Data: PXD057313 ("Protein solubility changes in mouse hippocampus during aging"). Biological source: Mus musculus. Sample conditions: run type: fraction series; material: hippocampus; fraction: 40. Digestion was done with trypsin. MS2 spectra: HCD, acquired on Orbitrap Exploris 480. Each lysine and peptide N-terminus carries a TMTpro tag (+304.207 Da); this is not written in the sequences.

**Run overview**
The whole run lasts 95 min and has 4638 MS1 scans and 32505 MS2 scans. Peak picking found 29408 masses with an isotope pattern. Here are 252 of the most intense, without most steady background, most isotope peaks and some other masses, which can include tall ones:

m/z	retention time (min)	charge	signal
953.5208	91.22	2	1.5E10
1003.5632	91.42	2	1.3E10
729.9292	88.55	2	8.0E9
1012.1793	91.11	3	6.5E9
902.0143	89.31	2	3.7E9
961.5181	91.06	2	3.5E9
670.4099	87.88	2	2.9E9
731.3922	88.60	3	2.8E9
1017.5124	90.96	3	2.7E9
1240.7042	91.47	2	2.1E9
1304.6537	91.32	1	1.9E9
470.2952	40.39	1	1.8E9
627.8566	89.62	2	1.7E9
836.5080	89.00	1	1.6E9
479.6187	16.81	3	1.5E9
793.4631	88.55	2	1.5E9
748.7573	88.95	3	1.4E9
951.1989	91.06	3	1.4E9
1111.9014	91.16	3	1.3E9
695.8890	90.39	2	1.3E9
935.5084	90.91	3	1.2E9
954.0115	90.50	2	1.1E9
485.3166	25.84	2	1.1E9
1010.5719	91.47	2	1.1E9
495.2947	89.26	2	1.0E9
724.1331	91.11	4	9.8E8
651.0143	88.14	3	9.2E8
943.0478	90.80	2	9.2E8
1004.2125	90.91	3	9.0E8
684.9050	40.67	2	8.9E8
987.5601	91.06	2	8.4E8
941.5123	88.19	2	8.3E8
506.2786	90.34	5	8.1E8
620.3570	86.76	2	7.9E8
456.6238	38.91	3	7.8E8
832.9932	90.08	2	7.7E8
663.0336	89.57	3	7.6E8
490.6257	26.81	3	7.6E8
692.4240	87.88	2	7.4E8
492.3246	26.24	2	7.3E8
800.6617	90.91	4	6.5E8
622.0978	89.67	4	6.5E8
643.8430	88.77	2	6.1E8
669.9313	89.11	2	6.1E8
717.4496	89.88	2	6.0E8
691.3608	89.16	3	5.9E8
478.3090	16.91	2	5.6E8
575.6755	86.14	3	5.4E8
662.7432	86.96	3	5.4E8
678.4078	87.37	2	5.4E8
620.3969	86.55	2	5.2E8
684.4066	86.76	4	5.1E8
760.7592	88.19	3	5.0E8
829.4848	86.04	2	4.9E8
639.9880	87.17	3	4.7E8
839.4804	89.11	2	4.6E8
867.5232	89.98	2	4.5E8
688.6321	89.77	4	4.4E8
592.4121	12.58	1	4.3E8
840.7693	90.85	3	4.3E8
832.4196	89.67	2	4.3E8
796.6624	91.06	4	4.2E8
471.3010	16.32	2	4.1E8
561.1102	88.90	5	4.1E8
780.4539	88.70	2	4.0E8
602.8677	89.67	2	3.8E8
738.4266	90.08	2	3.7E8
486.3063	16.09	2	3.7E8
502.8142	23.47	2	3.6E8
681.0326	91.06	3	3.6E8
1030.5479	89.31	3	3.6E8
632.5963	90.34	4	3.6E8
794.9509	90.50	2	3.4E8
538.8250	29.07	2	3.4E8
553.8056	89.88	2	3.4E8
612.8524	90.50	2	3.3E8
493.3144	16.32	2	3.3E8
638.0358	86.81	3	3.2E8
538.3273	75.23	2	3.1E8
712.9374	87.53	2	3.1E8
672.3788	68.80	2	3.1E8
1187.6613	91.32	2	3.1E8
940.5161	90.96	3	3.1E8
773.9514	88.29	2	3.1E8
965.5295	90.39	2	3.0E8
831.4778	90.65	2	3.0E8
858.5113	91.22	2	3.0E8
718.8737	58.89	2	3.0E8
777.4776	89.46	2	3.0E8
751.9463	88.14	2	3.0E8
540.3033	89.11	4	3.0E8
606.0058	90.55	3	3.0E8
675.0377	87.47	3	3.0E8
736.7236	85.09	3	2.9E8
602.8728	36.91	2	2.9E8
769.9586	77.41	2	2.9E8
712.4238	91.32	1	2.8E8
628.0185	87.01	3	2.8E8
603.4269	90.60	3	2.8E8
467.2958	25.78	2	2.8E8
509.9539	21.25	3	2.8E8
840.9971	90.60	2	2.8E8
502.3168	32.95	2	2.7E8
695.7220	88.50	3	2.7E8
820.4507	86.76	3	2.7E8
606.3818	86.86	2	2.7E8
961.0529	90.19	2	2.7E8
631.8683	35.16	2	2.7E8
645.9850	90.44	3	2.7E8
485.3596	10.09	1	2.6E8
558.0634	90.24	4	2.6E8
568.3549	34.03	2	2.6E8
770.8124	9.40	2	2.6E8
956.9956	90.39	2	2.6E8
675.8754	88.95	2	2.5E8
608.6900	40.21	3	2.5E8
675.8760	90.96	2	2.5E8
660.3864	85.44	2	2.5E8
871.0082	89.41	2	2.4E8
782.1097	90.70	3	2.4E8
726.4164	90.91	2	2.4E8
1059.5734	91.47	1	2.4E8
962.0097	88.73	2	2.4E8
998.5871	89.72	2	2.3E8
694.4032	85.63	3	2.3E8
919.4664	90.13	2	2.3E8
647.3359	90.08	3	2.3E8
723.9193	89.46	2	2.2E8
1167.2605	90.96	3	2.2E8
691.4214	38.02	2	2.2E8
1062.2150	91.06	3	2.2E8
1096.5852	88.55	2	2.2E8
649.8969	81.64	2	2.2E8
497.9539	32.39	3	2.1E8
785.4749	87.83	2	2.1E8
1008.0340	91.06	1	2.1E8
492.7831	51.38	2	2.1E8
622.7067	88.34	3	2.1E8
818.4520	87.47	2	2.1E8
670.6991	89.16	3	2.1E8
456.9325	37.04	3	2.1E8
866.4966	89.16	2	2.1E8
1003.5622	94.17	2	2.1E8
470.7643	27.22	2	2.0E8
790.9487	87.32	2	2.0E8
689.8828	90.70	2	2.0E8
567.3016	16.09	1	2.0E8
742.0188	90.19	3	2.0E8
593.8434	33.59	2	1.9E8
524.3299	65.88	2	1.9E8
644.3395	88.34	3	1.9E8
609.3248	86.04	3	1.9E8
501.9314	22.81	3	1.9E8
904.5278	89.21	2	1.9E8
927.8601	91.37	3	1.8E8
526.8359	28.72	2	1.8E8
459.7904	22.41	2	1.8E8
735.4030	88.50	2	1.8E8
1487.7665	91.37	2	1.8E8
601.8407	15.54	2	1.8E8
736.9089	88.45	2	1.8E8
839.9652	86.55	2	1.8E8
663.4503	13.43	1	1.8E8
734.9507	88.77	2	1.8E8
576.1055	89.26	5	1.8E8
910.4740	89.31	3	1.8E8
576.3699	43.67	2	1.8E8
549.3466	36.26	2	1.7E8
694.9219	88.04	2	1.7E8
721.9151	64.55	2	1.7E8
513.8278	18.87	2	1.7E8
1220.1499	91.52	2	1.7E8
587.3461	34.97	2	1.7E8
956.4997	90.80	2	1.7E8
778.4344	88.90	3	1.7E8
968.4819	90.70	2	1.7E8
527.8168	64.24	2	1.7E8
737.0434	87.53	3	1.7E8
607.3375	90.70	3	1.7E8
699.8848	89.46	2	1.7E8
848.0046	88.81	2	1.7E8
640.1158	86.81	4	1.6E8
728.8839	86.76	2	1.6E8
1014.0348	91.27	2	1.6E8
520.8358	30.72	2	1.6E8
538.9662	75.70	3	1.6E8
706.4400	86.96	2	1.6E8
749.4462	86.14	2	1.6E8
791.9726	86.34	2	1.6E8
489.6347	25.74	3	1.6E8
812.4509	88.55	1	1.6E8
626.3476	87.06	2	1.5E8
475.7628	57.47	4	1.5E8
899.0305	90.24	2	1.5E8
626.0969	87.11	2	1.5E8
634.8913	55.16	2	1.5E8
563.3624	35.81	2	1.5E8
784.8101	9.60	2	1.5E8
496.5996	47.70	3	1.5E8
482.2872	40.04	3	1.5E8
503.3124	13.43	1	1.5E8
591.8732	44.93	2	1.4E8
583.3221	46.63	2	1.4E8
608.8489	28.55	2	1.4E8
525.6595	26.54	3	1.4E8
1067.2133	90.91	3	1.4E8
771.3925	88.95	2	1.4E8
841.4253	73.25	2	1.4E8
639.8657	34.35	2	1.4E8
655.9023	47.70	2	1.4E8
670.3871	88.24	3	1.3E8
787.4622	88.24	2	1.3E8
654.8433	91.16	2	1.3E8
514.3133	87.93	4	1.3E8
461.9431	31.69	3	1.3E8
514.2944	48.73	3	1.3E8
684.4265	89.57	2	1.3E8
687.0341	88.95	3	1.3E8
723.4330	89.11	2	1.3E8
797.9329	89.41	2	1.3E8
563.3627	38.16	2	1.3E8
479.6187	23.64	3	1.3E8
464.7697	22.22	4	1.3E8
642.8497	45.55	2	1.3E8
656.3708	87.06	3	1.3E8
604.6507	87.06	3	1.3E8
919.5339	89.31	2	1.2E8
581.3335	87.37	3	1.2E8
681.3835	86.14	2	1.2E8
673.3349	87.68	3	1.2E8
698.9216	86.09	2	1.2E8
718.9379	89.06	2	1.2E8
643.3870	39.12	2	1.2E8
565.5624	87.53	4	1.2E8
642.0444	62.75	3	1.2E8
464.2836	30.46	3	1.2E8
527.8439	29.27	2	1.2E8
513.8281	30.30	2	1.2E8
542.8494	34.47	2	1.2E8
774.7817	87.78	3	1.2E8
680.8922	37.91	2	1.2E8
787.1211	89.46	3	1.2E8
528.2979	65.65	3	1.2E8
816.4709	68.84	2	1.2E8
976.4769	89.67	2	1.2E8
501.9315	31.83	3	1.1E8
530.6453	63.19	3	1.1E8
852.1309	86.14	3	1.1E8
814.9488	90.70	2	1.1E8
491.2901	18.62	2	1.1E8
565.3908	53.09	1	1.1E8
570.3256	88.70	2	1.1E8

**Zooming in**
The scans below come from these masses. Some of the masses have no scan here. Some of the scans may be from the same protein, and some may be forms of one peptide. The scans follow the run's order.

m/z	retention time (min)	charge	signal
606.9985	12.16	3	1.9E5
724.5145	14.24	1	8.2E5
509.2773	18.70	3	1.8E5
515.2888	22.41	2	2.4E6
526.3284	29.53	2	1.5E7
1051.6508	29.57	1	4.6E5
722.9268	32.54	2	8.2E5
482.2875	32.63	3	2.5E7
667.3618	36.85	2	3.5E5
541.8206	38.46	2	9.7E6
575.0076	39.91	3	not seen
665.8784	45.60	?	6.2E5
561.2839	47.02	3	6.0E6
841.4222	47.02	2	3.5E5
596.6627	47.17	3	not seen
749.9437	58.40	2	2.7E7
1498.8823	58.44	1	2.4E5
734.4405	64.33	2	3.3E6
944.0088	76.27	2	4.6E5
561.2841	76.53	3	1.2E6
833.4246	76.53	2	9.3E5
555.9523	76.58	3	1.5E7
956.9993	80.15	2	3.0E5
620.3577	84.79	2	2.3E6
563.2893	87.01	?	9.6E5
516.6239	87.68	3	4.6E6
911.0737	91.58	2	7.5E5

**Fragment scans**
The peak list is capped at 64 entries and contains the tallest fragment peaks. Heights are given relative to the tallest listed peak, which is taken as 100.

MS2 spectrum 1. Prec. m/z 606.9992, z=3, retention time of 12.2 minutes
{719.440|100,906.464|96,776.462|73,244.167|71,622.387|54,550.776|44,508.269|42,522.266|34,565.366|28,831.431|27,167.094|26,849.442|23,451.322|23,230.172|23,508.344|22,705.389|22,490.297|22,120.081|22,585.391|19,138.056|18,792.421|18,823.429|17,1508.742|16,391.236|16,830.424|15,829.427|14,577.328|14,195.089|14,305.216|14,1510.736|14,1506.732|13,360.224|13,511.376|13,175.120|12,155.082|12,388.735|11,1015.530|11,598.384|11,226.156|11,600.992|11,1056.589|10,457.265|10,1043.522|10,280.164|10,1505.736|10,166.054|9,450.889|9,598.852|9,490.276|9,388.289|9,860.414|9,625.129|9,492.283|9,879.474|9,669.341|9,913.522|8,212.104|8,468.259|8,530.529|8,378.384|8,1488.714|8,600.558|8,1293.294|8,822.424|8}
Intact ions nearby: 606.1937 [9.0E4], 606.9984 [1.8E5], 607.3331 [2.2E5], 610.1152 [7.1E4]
Sequence: GQSQSGGHGPGGGK (99%)
Peak assignments: y1 = 451.322, y2 = 508.344, y3 = 565.366, y4 = 622.387, y5 = 719.440, y5^2 = 360.224, y6 = 776.462, y6^2 = 388.735, y7 = 913.522, y7^2 = 457.265, b2 = 490.297, b3 = 577.328, b4 = 705.389, b5 = 792.421, b6 = 849.442, b7 = 906.464, b8 = 1043.522, b8^2 = 522.266, b9^2 = 550.776, b6-18 = 831.431, a8 = 1015.530, precursor-18^3 = 600.992, internal-GP = 155.082, internal-GH-28 = 167.094, internal-GH = 195.089, internal-GPG = 212.104, tag ion = 305.216

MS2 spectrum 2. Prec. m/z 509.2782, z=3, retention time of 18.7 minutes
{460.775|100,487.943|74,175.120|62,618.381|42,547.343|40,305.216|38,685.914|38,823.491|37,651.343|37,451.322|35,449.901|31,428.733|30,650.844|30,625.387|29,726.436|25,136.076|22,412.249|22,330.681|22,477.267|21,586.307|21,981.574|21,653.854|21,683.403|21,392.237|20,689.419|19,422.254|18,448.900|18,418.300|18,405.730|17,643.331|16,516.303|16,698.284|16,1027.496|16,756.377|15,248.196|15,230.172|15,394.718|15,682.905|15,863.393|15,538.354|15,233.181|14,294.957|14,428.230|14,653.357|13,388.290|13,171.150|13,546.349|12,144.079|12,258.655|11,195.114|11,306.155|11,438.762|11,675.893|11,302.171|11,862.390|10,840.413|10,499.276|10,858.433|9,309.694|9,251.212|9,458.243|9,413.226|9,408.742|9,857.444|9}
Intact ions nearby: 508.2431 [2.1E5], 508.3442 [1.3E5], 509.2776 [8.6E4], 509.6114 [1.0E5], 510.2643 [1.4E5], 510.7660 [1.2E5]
Sequence: IEAASM[+15.9949]SGAGRR (99%)
Peak assignments: y1 = 175.120, y5 = 516.303, y5^2 = 258.655, y6^2 = 302.171, b1 = 418.300, b2 = 547.343, b3 = 618.381, b4 = 689.419, y5-17 = 499.276, y6-17 = 586.307, precursor-64^3 = 487.943, tag ion = 305.216

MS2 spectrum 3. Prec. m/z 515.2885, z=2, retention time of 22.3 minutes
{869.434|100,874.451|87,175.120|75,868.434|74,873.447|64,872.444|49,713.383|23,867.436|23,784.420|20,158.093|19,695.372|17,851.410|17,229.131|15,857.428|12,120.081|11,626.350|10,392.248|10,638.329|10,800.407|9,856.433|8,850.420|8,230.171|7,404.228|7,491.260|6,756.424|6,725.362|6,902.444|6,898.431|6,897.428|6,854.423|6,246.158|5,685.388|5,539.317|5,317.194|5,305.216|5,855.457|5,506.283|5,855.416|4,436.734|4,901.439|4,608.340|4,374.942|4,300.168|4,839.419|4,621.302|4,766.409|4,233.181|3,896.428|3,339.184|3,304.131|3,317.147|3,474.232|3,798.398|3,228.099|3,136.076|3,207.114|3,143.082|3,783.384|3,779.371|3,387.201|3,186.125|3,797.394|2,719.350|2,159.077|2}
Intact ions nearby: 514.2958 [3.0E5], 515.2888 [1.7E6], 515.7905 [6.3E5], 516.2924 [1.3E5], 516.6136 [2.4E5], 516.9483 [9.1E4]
Sequence: SFSSAAR (99%)
Peak assignments: y1 = 175.120, y2 = 246.158, y3 = 317.194, y4 = 404.228, y5 = 491.260, y6 = 638.329, b1 = 392.248, b2 = 539.317, b3 = 626.350, b4 = 713.383, b5 = 784.420, b6 = 855.457, y1-17 = 158.093, y2-17 = 229.131, y3-17 = 300.168, y4-17 = 387.201, y5-17 = 474.232, y6-17 = 621.302, b3-18 = 608.340, b4-18 = 695.372, b5-18 = 766.409, a4 = 685.388, a5 = 756.424, precursor-18^2 = 506.283, internal-SSAA = 317.147, F immonium = 120.081, tag ion = 305.216

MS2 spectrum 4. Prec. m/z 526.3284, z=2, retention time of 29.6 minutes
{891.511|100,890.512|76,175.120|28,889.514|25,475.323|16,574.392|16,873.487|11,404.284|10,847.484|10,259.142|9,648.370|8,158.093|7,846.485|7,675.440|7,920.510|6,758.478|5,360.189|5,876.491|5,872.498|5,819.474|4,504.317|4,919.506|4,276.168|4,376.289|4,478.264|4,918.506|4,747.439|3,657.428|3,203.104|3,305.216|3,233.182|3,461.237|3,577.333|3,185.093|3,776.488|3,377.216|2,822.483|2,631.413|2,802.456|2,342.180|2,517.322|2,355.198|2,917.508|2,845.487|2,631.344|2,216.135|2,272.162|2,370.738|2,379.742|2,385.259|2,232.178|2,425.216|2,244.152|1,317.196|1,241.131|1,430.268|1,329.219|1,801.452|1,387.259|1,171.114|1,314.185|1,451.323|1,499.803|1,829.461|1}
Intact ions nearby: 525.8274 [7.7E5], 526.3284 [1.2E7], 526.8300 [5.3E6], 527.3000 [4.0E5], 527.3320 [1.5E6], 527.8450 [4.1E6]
Sequence: VAVTTTR (99%)
Peak assignments: y1 = 175.120, y2 = 276.168, y3 = 377.216, y4 = 478.264, y5 = 577.333, y6 = 648.370, b1 = 404.284, b2 = 475.323, b3 = 574.392, b4 = 675.440, b5 = 776.488, y1-17 = 158.093, y2-17 = 259.142, y3-17 = 360.189, y4-17 = 461.237, y6-17 = 631.344, b4-18 = 657.428, b5-18 = 758.478, a1 = 376.289, precursor-18^2 = 517.322, internal-AVT = 272.162, tag ion = 305.216

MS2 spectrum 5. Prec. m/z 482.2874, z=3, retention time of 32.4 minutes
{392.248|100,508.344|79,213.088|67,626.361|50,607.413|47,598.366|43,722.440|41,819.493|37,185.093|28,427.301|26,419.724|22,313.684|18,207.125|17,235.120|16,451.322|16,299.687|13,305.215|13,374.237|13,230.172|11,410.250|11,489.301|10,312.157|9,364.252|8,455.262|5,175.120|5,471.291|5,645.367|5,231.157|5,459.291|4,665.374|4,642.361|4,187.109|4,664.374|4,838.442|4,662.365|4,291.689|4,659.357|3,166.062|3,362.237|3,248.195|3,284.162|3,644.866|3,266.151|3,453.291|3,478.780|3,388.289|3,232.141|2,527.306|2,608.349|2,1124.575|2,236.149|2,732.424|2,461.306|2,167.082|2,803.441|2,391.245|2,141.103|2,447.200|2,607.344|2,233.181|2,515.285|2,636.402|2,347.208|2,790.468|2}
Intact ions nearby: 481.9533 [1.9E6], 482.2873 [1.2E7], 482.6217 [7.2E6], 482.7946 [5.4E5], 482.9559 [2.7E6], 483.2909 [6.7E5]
Sequence: SPHPDVGK (99%)
Peak assignments: y1 = 451.322, y2 = 508.344, y3 = 607.413, y4 = 722.440, y5 = 819.493, y5^2 = 410.250, y6^2 = 478.780, y7^2 = 527.306, b1 = 392.248, b2 = 489.301, b3 = 626.361, b3^2 = 313.684, b5 = 838.442, b5^2 = 419.724, b2-18 = 471.291, b3-18 = 608.349, a1 = 364.252, a2 = 461.306, a3 = 598.366, internal-PD-28 = 185.093, internal-PH-28 = 207.125, internal-PD = 213.088, internal-PH = 235.120, internal-PDV = 312.157, internal-PHPD = 447.200, tag ion = 305.215

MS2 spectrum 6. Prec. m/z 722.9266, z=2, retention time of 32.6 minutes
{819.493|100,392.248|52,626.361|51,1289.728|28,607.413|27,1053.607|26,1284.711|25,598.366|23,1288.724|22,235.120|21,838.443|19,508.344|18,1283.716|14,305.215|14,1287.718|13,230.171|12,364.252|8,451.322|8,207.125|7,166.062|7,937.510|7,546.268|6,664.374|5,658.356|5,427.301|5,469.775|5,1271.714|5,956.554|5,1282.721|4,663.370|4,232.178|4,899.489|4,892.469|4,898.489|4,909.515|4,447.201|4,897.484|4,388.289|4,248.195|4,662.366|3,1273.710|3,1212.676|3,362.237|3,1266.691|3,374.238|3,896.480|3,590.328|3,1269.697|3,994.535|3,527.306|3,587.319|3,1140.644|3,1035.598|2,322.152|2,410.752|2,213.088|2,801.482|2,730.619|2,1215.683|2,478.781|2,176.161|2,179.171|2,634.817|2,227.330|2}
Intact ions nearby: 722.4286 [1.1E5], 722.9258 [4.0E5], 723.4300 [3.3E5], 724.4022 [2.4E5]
Same neutral mass as scan 5, in a different charge state and at about the same time. The peaks in common include that scan's b3, b5, y1, y2, y3, y5, y6^2 and y7^2.
Sequence: SPHPDVGK (98%)
Peak assignments: y1 = 451.322, y2 = 508.344, y3 = 607.413, y5 = 819.493, y6 = 956.554, y6^2 = 478.781, y7 = 1053.607, y7^2 = 527.306, b1 = 392.248, b3 = 626.361, b5 = 838.443, b6 = 937.510, b7 = 994.535, y5-18 = 801.482, y6-18^2 = 469.775, y7-18 = 1035.598, a1 = 364.252, a3 = 598.366, a6 = 909.515, internal-PH-28 = 207.125, internal-PD = 213.088, internal-PH = 235.120, internal-PHPD = 447.201, internal-PHPDV = 546.268, tag ion = 305.215

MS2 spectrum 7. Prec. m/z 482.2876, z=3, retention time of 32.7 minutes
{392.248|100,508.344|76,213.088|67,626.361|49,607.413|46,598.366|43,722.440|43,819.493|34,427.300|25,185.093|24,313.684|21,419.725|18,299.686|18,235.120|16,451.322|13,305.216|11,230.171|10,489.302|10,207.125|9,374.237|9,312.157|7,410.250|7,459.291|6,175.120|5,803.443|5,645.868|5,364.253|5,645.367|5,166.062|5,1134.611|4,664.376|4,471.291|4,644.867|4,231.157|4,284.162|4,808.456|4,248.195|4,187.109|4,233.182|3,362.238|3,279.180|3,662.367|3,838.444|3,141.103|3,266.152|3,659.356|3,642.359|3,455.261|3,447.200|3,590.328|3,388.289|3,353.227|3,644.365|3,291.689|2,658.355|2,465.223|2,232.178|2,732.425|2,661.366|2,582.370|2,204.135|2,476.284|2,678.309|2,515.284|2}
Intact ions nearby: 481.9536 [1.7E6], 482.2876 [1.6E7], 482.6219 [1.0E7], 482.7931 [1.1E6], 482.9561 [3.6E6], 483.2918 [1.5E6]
Same precursor as scan 5 and at about the same time. Shared peaks include scan 5's b5, b5^2, y1, y2, y3, y4, y5 and y5^2.
Sequence: SPHPDVGK (99%)
Peak assignments: y1 = 451.322, y2 = 508.344, y3 = 607.413, y4 = 722.440, y5 = 819.493, y5^2 = 410.250, b1 = 392.248, b2 = 489.302, b3 = 626.361, b3^2 = 313.684, b5 = 838.444, b5^2 = 419.725, b2-18 = 471.291, a1 = 364.253, a3 = 598.366, precursor-18^3 = 476.284, internal-PD-28 = 185.093, internal-PH-28 = 207.125, internal-PD = 213.088, internal-PH = 235.120, internal-PDV = 312.157, internal-PHPD = 447.200, tag ion = 305.216

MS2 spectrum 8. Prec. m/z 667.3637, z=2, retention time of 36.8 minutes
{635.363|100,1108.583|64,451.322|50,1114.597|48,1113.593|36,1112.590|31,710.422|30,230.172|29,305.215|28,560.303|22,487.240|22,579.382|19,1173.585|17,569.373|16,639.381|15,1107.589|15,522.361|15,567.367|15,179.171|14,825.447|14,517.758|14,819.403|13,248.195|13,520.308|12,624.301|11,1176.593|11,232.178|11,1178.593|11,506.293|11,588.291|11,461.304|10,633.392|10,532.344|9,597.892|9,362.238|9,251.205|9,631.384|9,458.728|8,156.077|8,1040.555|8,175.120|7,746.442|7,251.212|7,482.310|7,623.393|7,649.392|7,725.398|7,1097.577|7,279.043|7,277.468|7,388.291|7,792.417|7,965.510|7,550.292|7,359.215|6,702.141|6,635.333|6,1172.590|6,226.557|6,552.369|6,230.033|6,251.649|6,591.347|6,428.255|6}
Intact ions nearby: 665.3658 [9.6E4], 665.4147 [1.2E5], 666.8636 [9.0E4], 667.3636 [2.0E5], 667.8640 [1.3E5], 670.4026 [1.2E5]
Sequence: GM[+15.9949]DMGAK (99%)
Peak assignments: y1 = 451.322, y2 = 522.361, y3 = 579.382, y4 = 710.422, y5 = 825.447, b1 = 362.238, b3 = 624.301, b3-64 = 560.303, b6-64 = 819.403, precursor-64^2 = 635.363, tag ion = 305.215

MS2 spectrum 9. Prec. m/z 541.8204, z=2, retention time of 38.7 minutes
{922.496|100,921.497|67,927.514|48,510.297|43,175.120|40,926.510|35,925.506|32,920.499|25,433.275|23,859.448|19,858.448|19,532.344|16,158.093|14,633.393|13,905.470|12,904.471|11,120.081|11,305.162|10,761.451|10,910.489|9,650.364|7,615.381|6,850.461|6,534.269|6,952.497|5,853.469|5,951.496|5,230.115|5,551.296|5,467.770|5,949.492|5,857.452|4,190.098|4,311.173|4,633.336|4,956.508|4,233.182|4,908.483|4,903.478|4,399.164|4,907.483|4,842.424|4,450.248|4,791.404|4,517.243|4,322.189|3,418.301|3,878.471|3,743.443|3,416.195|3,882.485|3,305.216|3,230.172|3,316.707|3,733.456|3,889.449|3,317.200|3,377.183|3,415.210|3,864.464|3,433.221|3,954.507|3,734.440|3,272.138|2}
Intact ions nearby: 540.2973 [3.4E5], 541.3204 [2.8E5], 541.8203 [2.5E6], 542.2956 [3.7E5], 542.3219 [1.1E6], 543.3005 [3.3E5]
Sequence: none found

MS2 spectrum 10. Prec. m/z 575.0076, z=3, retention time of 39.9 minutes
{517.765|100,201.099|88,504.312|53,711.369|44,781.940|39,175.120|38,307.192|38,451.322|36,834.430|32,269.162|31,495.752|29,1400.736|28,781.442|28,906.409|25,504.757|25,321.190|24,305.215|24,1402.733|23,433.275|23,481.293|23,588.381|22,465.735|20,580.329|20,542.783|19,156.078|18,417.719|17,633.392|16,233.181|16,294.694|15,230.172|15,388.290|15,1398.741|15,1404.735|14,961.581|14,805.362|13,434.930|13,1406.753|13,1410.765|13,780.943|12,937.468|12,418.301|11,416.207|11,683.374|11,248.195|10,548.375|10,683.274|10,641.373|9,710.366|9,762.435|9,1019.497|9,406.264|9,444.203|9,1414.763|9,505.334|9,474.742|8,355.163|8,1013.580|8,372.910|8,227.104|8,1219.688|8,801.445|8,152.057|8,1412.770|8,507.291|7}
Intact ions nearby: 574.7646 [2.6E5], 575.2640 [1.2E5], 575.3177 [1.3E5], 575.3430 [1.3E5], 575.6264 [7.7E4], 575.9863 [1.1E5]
Sequence: SLQEPEKQR (45%); or other (55%)
Peak assignments: y1 = 175.120, y5 = 961.581, y5^2 = 481.293, b2 = 505.334, b3 = 633.392, b4 = 762.435, tag ion = 305.215

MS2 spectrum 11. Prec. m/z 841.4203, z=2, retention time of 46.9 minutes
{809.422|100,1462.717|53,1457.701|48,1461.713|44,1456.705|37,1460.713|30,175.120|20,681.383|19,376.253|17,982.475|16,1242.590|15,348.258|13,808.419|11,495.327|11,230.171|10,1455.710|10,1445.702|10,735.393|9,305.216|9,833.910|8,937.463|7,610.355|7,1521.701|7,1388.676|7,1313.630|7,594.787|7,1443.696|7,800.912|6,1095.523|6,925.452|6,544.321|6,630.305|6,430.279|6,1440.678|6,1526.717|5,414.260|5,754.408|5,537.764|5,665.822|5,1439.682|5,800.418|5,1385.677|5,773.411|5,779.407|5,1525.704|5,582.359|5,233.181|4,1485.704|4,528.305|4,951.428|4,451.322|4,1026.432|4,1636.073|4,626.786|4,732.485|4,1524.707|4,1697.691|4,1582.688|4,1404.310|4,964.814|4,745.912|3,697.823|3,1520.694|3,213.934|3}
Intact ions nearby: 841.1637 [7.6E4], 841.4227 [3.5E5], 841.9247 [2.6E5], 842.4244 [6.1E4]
Sequence: AFSM[+15.9949]DEHNAALR (99%)
Peak assignments: y1 = 175.120, y4 = 430.279, y5 = 544.321, y6 = 681.383, y8 = 925.452, b1 = 376.253, b3 = 610.355, b8^2 = 626.786, b10^2 = 697.823, y10-64 = 1095.523, y11-64 = 1242.590, b5-64 = 808.419, b6-64 = 937.463, a1 = 348.258, a2 = 495.327, a3 = 582.359, precursor-64^2 = 809.422, tag ion = 305.216

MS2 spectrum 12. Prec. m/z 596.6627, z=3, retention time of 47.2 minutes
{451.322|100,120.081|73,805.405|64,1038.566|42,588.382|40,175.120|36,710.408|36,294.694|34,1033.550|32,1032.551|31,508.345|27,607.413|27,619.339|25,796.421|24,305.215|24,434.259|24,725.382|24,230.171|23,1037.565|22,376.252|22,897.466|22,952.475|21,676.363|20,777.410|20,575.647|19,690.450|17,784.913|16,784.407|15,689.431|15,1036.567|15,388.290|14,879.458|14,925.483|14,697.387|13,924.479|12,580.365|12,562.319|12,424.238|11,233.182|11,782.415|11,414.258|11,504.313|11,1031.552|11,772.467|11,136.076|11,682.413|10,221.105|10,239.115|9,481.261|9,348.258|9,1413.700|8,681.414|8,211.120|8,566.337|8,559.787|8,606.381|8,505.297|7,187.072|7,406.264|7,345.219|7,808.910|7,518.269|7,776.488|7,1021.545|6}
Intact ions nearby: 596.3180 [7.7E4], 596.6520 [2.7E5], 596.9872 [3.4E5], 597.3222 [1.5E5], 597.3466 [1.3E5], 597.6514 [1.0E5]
Sequence: EAGYATHM[+15.9949]VGK (99%)
Peak assignments: y1 = 451.322, y2 = 508.345, y3 = 607.413, b1 = 434.259, b2 = 505.297, b3 = 562.319, b4 = 725.382, b5 = 796.421, b6 = 897.466, y4-64 = 690.450, b6-18 = 879.458, a1 = 406.264, a4 = 697.387, Y immonium = 136.076, tag ion = 305.215

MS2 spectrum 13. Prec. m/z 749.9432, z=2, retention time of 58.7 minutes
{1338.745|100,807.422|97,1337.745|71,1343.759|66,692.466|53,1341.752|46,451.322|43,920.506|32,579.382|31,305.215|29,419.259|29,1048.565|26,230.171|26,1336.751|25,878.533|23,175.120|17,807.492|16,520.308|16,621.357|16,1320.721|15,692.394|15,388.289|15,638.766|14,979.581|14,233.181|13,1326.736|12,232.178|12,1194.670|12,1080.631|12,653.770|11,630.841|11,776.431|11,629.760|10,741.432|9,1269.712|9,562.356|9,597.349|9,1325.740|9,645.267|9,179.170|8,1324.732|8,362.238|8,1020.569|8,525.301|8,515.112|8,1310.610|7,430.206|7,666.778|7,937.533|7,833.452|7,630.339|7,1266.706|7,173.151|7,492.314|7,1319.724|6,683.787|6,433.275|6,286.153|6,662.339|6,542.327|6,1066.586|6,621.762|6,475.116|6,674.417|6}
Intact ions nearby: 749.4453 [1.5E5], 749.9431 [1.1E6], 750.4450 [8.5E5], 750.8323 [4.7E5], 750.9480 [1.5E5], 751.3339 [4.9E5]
Sequence: NTTADLQK (99%)
Peak assignments: y1 = 451.322, y2 = 579.382, y3 = 692.466, y4 = 807.492, y5 = 878.533, y6 = 979.581, y7 = 1080.631, b1 = 419.259, b2 = 520.308, b3 = 621.357, b4 = 692.394, b5 = 807.422, b6 = 920.506, b7 = 1048.565, y2-17 = 562.356, a2 = 492.314, a7 = 1020.569, precursor-17^2 = 741.432, tag ion = 305.215

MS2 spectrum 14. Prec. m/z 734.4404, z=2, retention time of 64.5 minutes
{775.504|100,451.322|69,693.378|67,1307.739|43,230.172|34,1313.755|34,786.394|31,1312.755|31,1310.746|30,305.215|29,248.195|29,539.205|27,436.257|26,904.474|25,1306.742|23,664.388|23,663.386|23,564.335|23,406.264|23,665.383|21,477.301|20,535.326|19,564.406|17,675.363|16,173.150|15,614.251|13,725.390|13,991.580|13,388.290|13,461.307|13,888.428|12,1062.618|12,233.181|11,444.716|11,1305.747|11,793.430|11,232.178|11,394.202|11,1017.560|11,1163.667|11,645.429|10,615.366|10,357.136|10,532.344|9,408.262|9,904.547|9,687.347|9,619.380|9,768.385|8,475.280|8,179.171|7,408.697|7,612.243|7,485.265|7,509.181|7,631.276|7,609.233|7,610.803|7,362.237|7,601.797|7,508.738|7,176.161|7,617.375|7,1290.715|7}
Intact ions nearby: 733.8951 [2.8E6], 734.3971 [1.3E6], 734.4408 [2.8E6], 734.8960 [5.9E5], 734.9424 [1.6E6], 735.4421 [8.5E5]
Sequence: TASEPNLK (99%)
Peak assignments: y1 = 451.322, y2 = 564.406, y4 = 775.504, y5 = 904.547, y6 = 991.580, y7 = 1062.618, b1 = 406.264, b2 = 477.301, b3 = 564.335, b4 = 693.378, b6 = 904.474, b7 = 1017.560, b4-18 = 675.363, a4 = 665.383, tag ion = 305.215

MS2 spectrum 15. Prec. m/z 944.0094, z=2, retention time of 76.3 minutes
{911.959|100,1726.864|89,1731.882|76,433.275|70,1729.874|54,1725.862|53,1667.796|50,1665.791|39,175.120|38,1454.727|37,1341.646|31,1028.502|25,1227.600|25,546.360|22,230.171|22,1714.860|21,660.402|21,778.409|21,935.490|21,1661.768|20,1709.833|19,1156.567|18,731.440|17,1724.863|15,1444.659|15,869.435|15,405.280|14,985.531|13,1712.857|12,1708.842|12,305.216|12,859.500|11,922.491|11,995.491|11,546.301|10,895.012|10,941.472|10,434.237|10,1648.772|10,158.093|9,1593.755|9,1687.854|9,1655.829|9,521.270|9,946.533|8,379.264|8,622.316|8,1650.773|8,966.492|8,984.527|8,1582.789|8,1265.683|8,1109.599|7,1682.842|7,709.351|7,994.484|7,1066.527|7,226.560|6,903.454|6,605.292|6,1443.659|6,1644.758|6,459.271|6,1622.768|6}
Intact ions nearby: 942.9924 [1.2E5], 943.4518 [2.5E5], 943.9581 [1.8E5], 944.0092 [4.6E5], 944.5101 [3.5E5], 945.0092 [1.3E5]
Sequence: QLNAQSYGVTSSTAR (90%)
Peak assignments: y1 = 175.120, y4 = 434.237, y5 = 521.270, y6 = 622.316, y8 = 778.409, y9 = 941.472, y10 = 1028.502, y11 = 1156.567, y12 = 1227.600, y13 = 1341.646, y14 = 1454.727, b1 = 433.275, b2 = 546.360, b3 = 660.402, b4 = 731.440, b5 = 859.500, b6 = 946.533, b7 = 1109.599, b9 = 1265.683, y1-17 = 158.093, y6-17 = 605.292, a1 = 405.280, precursor-17^2 = 935.490, tag ion = 305.216

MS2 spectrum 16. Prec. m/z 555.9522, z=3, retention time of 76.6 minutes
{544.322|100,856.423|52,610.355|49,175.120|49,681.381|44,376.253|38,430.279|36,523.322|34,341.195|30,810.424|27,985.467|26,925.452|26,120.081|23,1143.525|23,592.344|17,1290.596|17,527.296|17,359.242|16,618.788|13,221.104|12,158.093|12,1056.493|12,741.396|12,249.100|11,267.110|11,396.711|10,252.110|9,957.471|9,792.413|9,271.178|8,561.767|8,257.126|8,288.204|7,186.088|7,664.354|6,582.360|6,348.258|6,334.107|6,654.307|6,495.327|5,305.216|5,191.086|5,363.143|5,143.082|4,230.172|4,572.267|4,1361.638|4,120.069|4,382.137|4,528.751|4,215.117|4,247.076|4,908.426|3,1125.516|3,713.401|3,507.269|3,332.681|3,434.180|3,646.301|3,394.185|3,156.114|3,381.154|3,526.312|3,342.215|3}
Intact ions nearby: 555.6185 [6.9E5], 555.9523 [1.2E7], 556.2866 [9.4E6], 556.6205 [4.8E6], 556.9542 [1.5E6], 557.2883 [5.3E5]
Relative to scan 11, this peptide measures about 15.99 Da lighter. The peaks in common include scan 11's b1, b3, y1, y4, y5, y6 and y8. Moved by the same mass, divided by the ion's charge: scan 11's b8^2 to 618.788.
Sequence: AFSMDEHNAALR (99%)
Peak assignments: y1 = 175.120, y2 = 288.204, y3 = 359.242, y4 = 430.279, y5 = 544.322, y6 = 681.381, y6^2 = 341.195, y7 = 810.424, y8 = 925.452, y9 = 1056.493, y9^2 = 528.751, y10 = 1143.525, y10^2 = 572.267, y11 = 1290.596, b1 = 376.253, b2 = 523.322, b3 = 610.355, b4 = 741.396, b5 = 856.423, b6 = 985.467, b7^2 = 561.767, b8^2 = 618.788, b9^2 = 654.307, y1-17 = 158.093, y2-17 = 271.178, y3-17 = 342.215, y5-17 = 527.296, y6-17 = 664.354, y6-17^2 = 332.681, y7-18 = 792.413, y7-18^2 = 396.711, y8-17 = 908.426, y10-18 = 1125.516, b3-18 = 592.344, a1 = 348.258, a2 = 495.327, a3 = 582.360, a4 = 713.401, a6 = 957.471, internal-AA = 143.082, internal-NA = 186.088, internal-MD = 247.076, internal-EH-18 = 249.100, internal-HN = 252.110, internal-NAA = 257.126, internal-EH = 267.110, internal-SMD = 334.107, internal-EHN-18 = 363.143, internal-EHN = 381.154, internal-DEH = 382.137, internal-HNAA = 394.185, F immonium = 120.081, tag ion = 305.216

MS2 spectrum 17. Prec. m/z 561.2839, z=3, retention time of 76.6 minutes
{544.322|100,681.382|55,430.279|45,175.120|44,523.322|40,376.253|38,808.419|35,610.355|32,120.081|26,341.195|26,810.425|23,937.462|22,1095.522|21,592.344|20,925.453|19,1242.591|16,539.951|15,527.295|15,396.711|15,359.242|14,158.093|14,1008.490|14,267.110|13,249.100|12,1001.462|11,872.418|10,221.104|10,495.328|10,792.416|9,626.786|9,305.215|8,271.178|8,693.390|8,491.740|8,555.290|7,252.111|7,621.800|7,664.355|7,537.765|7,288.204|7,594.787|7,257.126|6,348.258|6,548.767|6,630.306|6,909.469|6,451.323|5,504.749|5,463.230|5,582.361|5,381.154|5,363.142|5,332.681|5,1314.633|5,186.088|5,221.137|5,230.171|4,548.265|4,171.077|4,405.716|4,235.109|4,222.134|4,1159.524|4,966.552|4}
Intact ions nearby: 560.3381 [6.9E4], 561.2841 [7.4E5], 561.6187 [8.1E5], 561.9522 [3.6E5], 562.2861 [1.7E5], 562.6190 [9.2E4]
The same neutral mass as scan 11, at another charge, but 30 min later. Recurring here: scan 11's b1, b3, b8^2, y1, y4, y5, y6 and y8.
Sequence: AFSM[+15.9949]DEHNAALR (99%)
Peak assignments: y1 = 175.120, y2 = 288.204, y3 = 359.242, y4 = 430.279, y5 = 544.322, y6 = 681.382, y6^2 = 341.195, y7 = 810.425, y7^2 = 405.716, y8 = 925.453, y8^2 = 463.230, y10 = 1159.524, b1 = 376.253, b2 = 523.322, b3 = 610.355, b5 = 872.418, b6 = 1001.462, b8^2 = 626.786, y1-17 = 158.093, y2-17 = 271.178, y5-17 = 527.295, y6-17 = 664.355, y6-17^2 = 332.681, y7-18 = 792.416, y7-18^2 = 396.711, y9-64 = 1008.490, y10-64 = 1095.522, y11-64 = 1242.591, b3-18 = 592.344, b4-64 = 693.390, b5-64 = 808.419, b6-64 = 937.462, a1 = 348.258, a2 = 495.328, a3 = 582.361, precursor-64^3 = 539.951, internal-NA = 186.088, internal-FS = 235.109, internal-EH-18 = 249.100, internal-HN = 252.111, internal-NAA = 257.126, internal-EH = 267.110, internal-EHN-18 = 363.142, internal-EHN = 381.154, F immonium = 120.081, tag ion = 305.215

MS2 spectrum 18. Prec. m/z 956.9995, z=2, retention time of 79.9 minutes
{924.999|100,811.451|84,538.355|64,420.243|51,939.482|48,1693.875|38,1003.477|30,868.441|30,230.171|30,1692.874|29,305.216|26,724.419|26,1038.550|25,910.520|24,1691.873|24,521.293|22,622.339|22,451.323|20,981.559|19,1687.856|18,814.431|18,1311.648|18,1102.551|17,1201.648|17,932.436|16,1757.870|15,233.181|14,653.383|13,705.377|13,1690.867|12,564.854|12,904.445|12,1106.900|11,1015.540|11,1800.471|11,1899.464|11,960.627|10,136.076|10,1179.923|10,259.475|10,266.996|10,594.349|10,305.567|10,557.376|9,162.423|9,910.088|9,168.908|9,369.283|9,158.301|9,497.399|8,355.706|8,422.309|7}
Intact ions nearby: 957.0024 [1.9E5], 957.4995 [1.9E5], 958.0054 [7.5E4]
Sequence: DTTM[+15.9949]YAVSADSK (99%)
Peak assignments: y1 = 451.323, y2 = 538.355, y3 = 653.383, y4 = 724.419, y5 = 811.451, y6 = 910.520, y7 = 981.559, b1 = 420.243, b2 = 521.293, b3 = 622.339, b5 = 932.436, b6 = 1003.477, b7 = 1102.551, b4-64 = 705.377, b5-64 = 868.441, b6-64 = 939.482, b7-64 = 1038.550, b10-64 = 1311.648, a3 = 594.349, a5 = 904.445, precursor-64^2 = 924.999, Y immonium = 136.076, tag ion = 305.216

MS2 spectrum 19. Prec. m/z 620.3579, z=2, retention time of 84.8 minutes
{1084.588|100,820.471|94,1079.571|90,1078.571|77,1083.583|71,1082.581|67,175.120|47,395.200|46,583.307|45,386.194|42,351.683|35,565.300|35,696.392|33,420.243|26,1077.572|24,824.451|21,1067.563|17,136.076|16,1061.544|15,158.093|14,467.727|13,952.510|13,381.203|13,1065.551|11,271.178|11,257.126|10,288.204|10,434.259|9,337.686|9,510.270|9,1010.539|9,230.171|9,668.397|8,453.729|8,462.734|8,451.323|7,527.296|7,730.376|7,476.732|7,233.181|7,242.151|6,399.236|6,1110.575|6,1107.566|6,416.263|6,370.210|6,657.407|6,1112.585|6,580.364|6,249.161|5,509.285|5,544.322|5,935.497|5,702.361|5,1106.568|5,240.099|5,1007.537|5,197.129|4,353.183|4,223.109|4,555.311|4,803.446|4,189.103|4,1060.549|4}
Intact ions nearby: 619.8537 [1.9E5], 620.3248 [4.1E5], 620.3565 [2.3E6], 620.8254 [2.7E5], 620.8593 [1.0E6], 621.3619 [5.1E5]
Sequence: DYIQQLR (99%)
Peak assignments: y1 = 175.120, y2 = 288.204, y3 = 416.263, y4 = 544.322, y5 = 657.407, y6 = 820.471, b1 = 420.243, b2 = 583.307, b3 = 696.392, b4 = 824.451, b5 = 952.510, y1-17 = 158.093, y2-17 = 271.178, y3-17 = 399.236, y4-17 = 527.296, y6-17 = 803.446, b2-18 = 565.300, a2 = 555.311, a3 = 668.397, internal-IQQ = 370.210, Y immonium = 136.076

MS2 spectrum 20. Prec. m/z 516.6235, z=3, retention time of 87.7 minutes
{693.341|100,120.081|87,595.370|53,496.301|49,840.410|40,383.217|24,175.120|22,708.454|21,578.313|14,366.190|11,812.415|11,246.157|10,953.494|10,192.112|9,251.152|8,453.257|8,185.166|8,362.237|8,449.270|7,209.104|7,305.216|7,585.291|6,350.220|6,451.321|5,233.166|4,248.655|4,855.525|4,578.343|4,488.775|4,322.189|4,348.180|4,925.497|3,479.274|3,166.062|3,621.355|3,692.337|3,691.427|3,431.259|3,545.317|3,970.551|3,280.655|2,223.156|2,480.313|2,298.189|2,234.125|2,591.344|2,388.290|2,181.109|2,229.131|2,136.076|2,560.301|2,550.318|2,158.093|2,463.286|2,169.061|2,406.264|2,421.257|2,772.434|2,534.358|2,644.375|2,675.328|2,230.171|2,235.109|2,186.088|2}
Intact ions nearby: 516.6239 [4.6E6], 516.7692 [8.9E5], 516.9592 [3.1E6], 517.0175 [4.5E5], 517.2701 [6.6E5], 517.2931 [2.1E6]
Sequence: GSEDFLVIHAR (99%)
Peak assignments: y1 = 175.120, y2 = 246.157, y3 = 383.217, y3^2 = 192.112, y4 = 496.301, y4^2 = 248.655, y5 = 595.370, y5^2 = 298.189, y6 = 708.454, y7 = 855.525, y8 = 970.551, b1 = 362.237, b2 = 449.270, b3 = 578.313, b4 = 693.341, b5 = 840.410, b6 = 953.494, y1-17 = 158.093, y2-17 = 229.131, y3-17 = 366.190, y4-17 = 479.274, y5-17 = 578.343, y6-17 = 691.427, b2-18 = 431.259, b3-18 = 560.301, b4-18 = 675.328, a3 = 550.318, a5 = 812.415, a6 = 925.497, internal-HA-28 = 181.109, internal-HA = 209.104, internal-IH-28 = 223.156, internal-IH = 251.152, internal-IHA = 322.189, internal-VIH = 350.220, internal-VIHA = 421.257, F immonium = 120.081, tag ion = 305.216

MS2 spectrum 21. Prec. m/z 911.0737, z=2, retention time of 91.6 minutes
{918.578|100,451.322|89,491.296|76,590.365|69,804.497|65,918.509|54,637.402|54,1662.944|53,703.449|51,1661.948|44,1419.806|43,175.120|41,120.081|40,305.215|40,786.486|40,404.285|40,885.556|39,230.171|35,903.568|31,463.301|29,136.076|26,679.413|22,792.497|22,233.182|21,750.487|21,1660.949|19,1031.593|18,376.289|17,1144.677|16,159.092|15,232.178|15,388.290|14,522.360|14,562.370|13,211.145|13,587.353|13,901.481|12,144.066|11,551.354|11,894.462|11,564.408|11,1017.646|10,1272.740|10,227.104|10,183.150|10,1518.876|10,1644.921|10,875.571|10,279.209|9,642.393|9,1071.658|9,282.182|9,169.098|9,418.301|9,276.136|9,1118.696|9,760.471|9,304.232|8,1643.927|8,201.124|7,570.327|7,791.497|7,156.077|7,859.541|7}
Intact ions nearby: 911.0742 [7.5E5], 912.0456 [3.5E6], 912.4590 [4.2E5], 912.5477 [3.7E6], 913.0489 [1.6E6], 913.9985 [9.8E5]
Sequence: WVITVPAIWK (85%); or WVLTVPAIWK (10%)
Leucine and isoleucine cannot be told apart here.
Peak assignments for the first candidate: y1 = 451.322, y2 = 637.402, y3 = 750.487, y5 = 918.578, y6 = 1017.646, y7 = 1118.696, b1 = 491.296, b2 = 590.365, b3 = 703.449, b4 = 804.497, b5 = 903.568, b7 = 1071.658, b4-18 = 786.486, b5-18 = 885.556, a1 = 463.301, a2 = 562.370, a5 = 875.571, internal-PA = 169.098, internal-TV = 201.124, internal-PAI = 282.182, W immonium = 159.092, tag ion = 305.215

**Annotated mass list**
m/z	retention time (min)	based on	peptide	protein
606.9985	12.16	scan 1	GQSQSGGHGPGGGK	Psmc1
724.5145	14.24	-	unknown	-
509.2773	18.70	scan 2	IEAASM[+15.9949]SGAGRR	Lrp1
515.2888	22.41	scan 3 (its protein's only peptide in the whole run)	SFSSAAR	Nup155 (rests on one peptide)
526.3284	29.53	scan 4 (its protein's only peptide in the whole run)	VAVTTTR	Ralyl (rests on one peptide)
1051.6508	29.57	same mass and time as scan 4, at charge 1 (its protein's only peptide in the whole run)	VAVTTTR	Ralyl (rests on one peptide)
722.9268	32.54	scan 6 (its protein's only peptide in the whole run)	SPHPDVGK	Rap1gap (rests on one peptide)
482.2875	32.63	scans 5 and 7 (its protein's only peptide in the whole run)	SPHPDVGK	Rap1gap (rests on one peptide)
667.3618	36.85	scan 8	GM[+15.9949]DMGAK	Lrp1
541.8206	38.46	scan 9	unknown	-
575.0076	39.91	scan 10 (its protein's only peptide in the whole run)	SLQEPEKQR (only a guess)	Ankrd27, if the peptide is right (rests on one peptide)
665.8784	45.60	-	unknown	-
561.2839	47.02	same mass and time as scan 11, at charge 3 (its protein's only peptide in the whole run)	AFSM[+15.9949]DEHNAALR	Gprc5b (rests on one peptide)
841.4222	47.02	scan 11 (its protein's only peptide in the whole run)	AFSM[+15.9949]DEHNAALR	Gprc5b (rests on one peptide)
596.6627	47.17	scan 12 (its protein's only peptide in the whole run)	EAGYATHM[+15.9949]VGK	Arsb (rests on one peptide)
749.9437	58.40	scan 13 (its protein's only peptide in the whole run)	NTTADLQK	Hdgfl3 (rests on one peptide)
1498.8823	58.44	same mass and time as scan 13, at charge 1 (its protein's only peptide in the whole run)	NTTADLQK	Hdgfl3 (rests on one peptide)
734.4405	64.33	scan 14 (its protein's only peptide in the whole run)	TASEPNLK	Hdac5 (or a close relative) (rests on one peptide)
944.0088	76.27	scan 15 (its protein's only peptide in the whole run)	QLNAQSYGVTSSTAR	Nup153 (rests on one peptide)
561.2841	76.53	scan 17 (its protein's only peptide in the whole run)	AFSM[+15.9949]DEHNAALR	Gprc5b (rests on one peptide)
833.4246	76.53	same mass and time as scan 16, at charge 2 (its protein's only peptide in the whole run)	AFSMDEHNAALR	Gprc5b (rests on one peptide)
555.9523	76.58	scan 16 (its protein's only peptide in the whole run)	AFSMDEHNAALR	Gprc5b (rests on one peptide)
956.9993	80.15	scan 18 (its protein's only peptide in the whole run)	DTTM[+15.9949]YAVSADSK	Pmpca (rests on one peptide)
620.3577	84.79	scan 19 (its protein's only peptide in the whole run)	DYIQQLR	Mrpl22 (rests on one peptide)
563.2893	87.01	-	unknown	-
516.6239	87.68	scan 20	GSEDFLVIHAR	Dmxl1
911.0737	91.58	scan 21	WVITVPAIWK	Hspa12a (or a close relative)

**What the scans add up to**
- Scans 2 and 8: 2 peptides of Prolow-density lipoprotein receptor-related protein 1 (Lrp1, Q91ZX7). These scans cover residues 541-547 and 1414-1425 of its 4545 residues.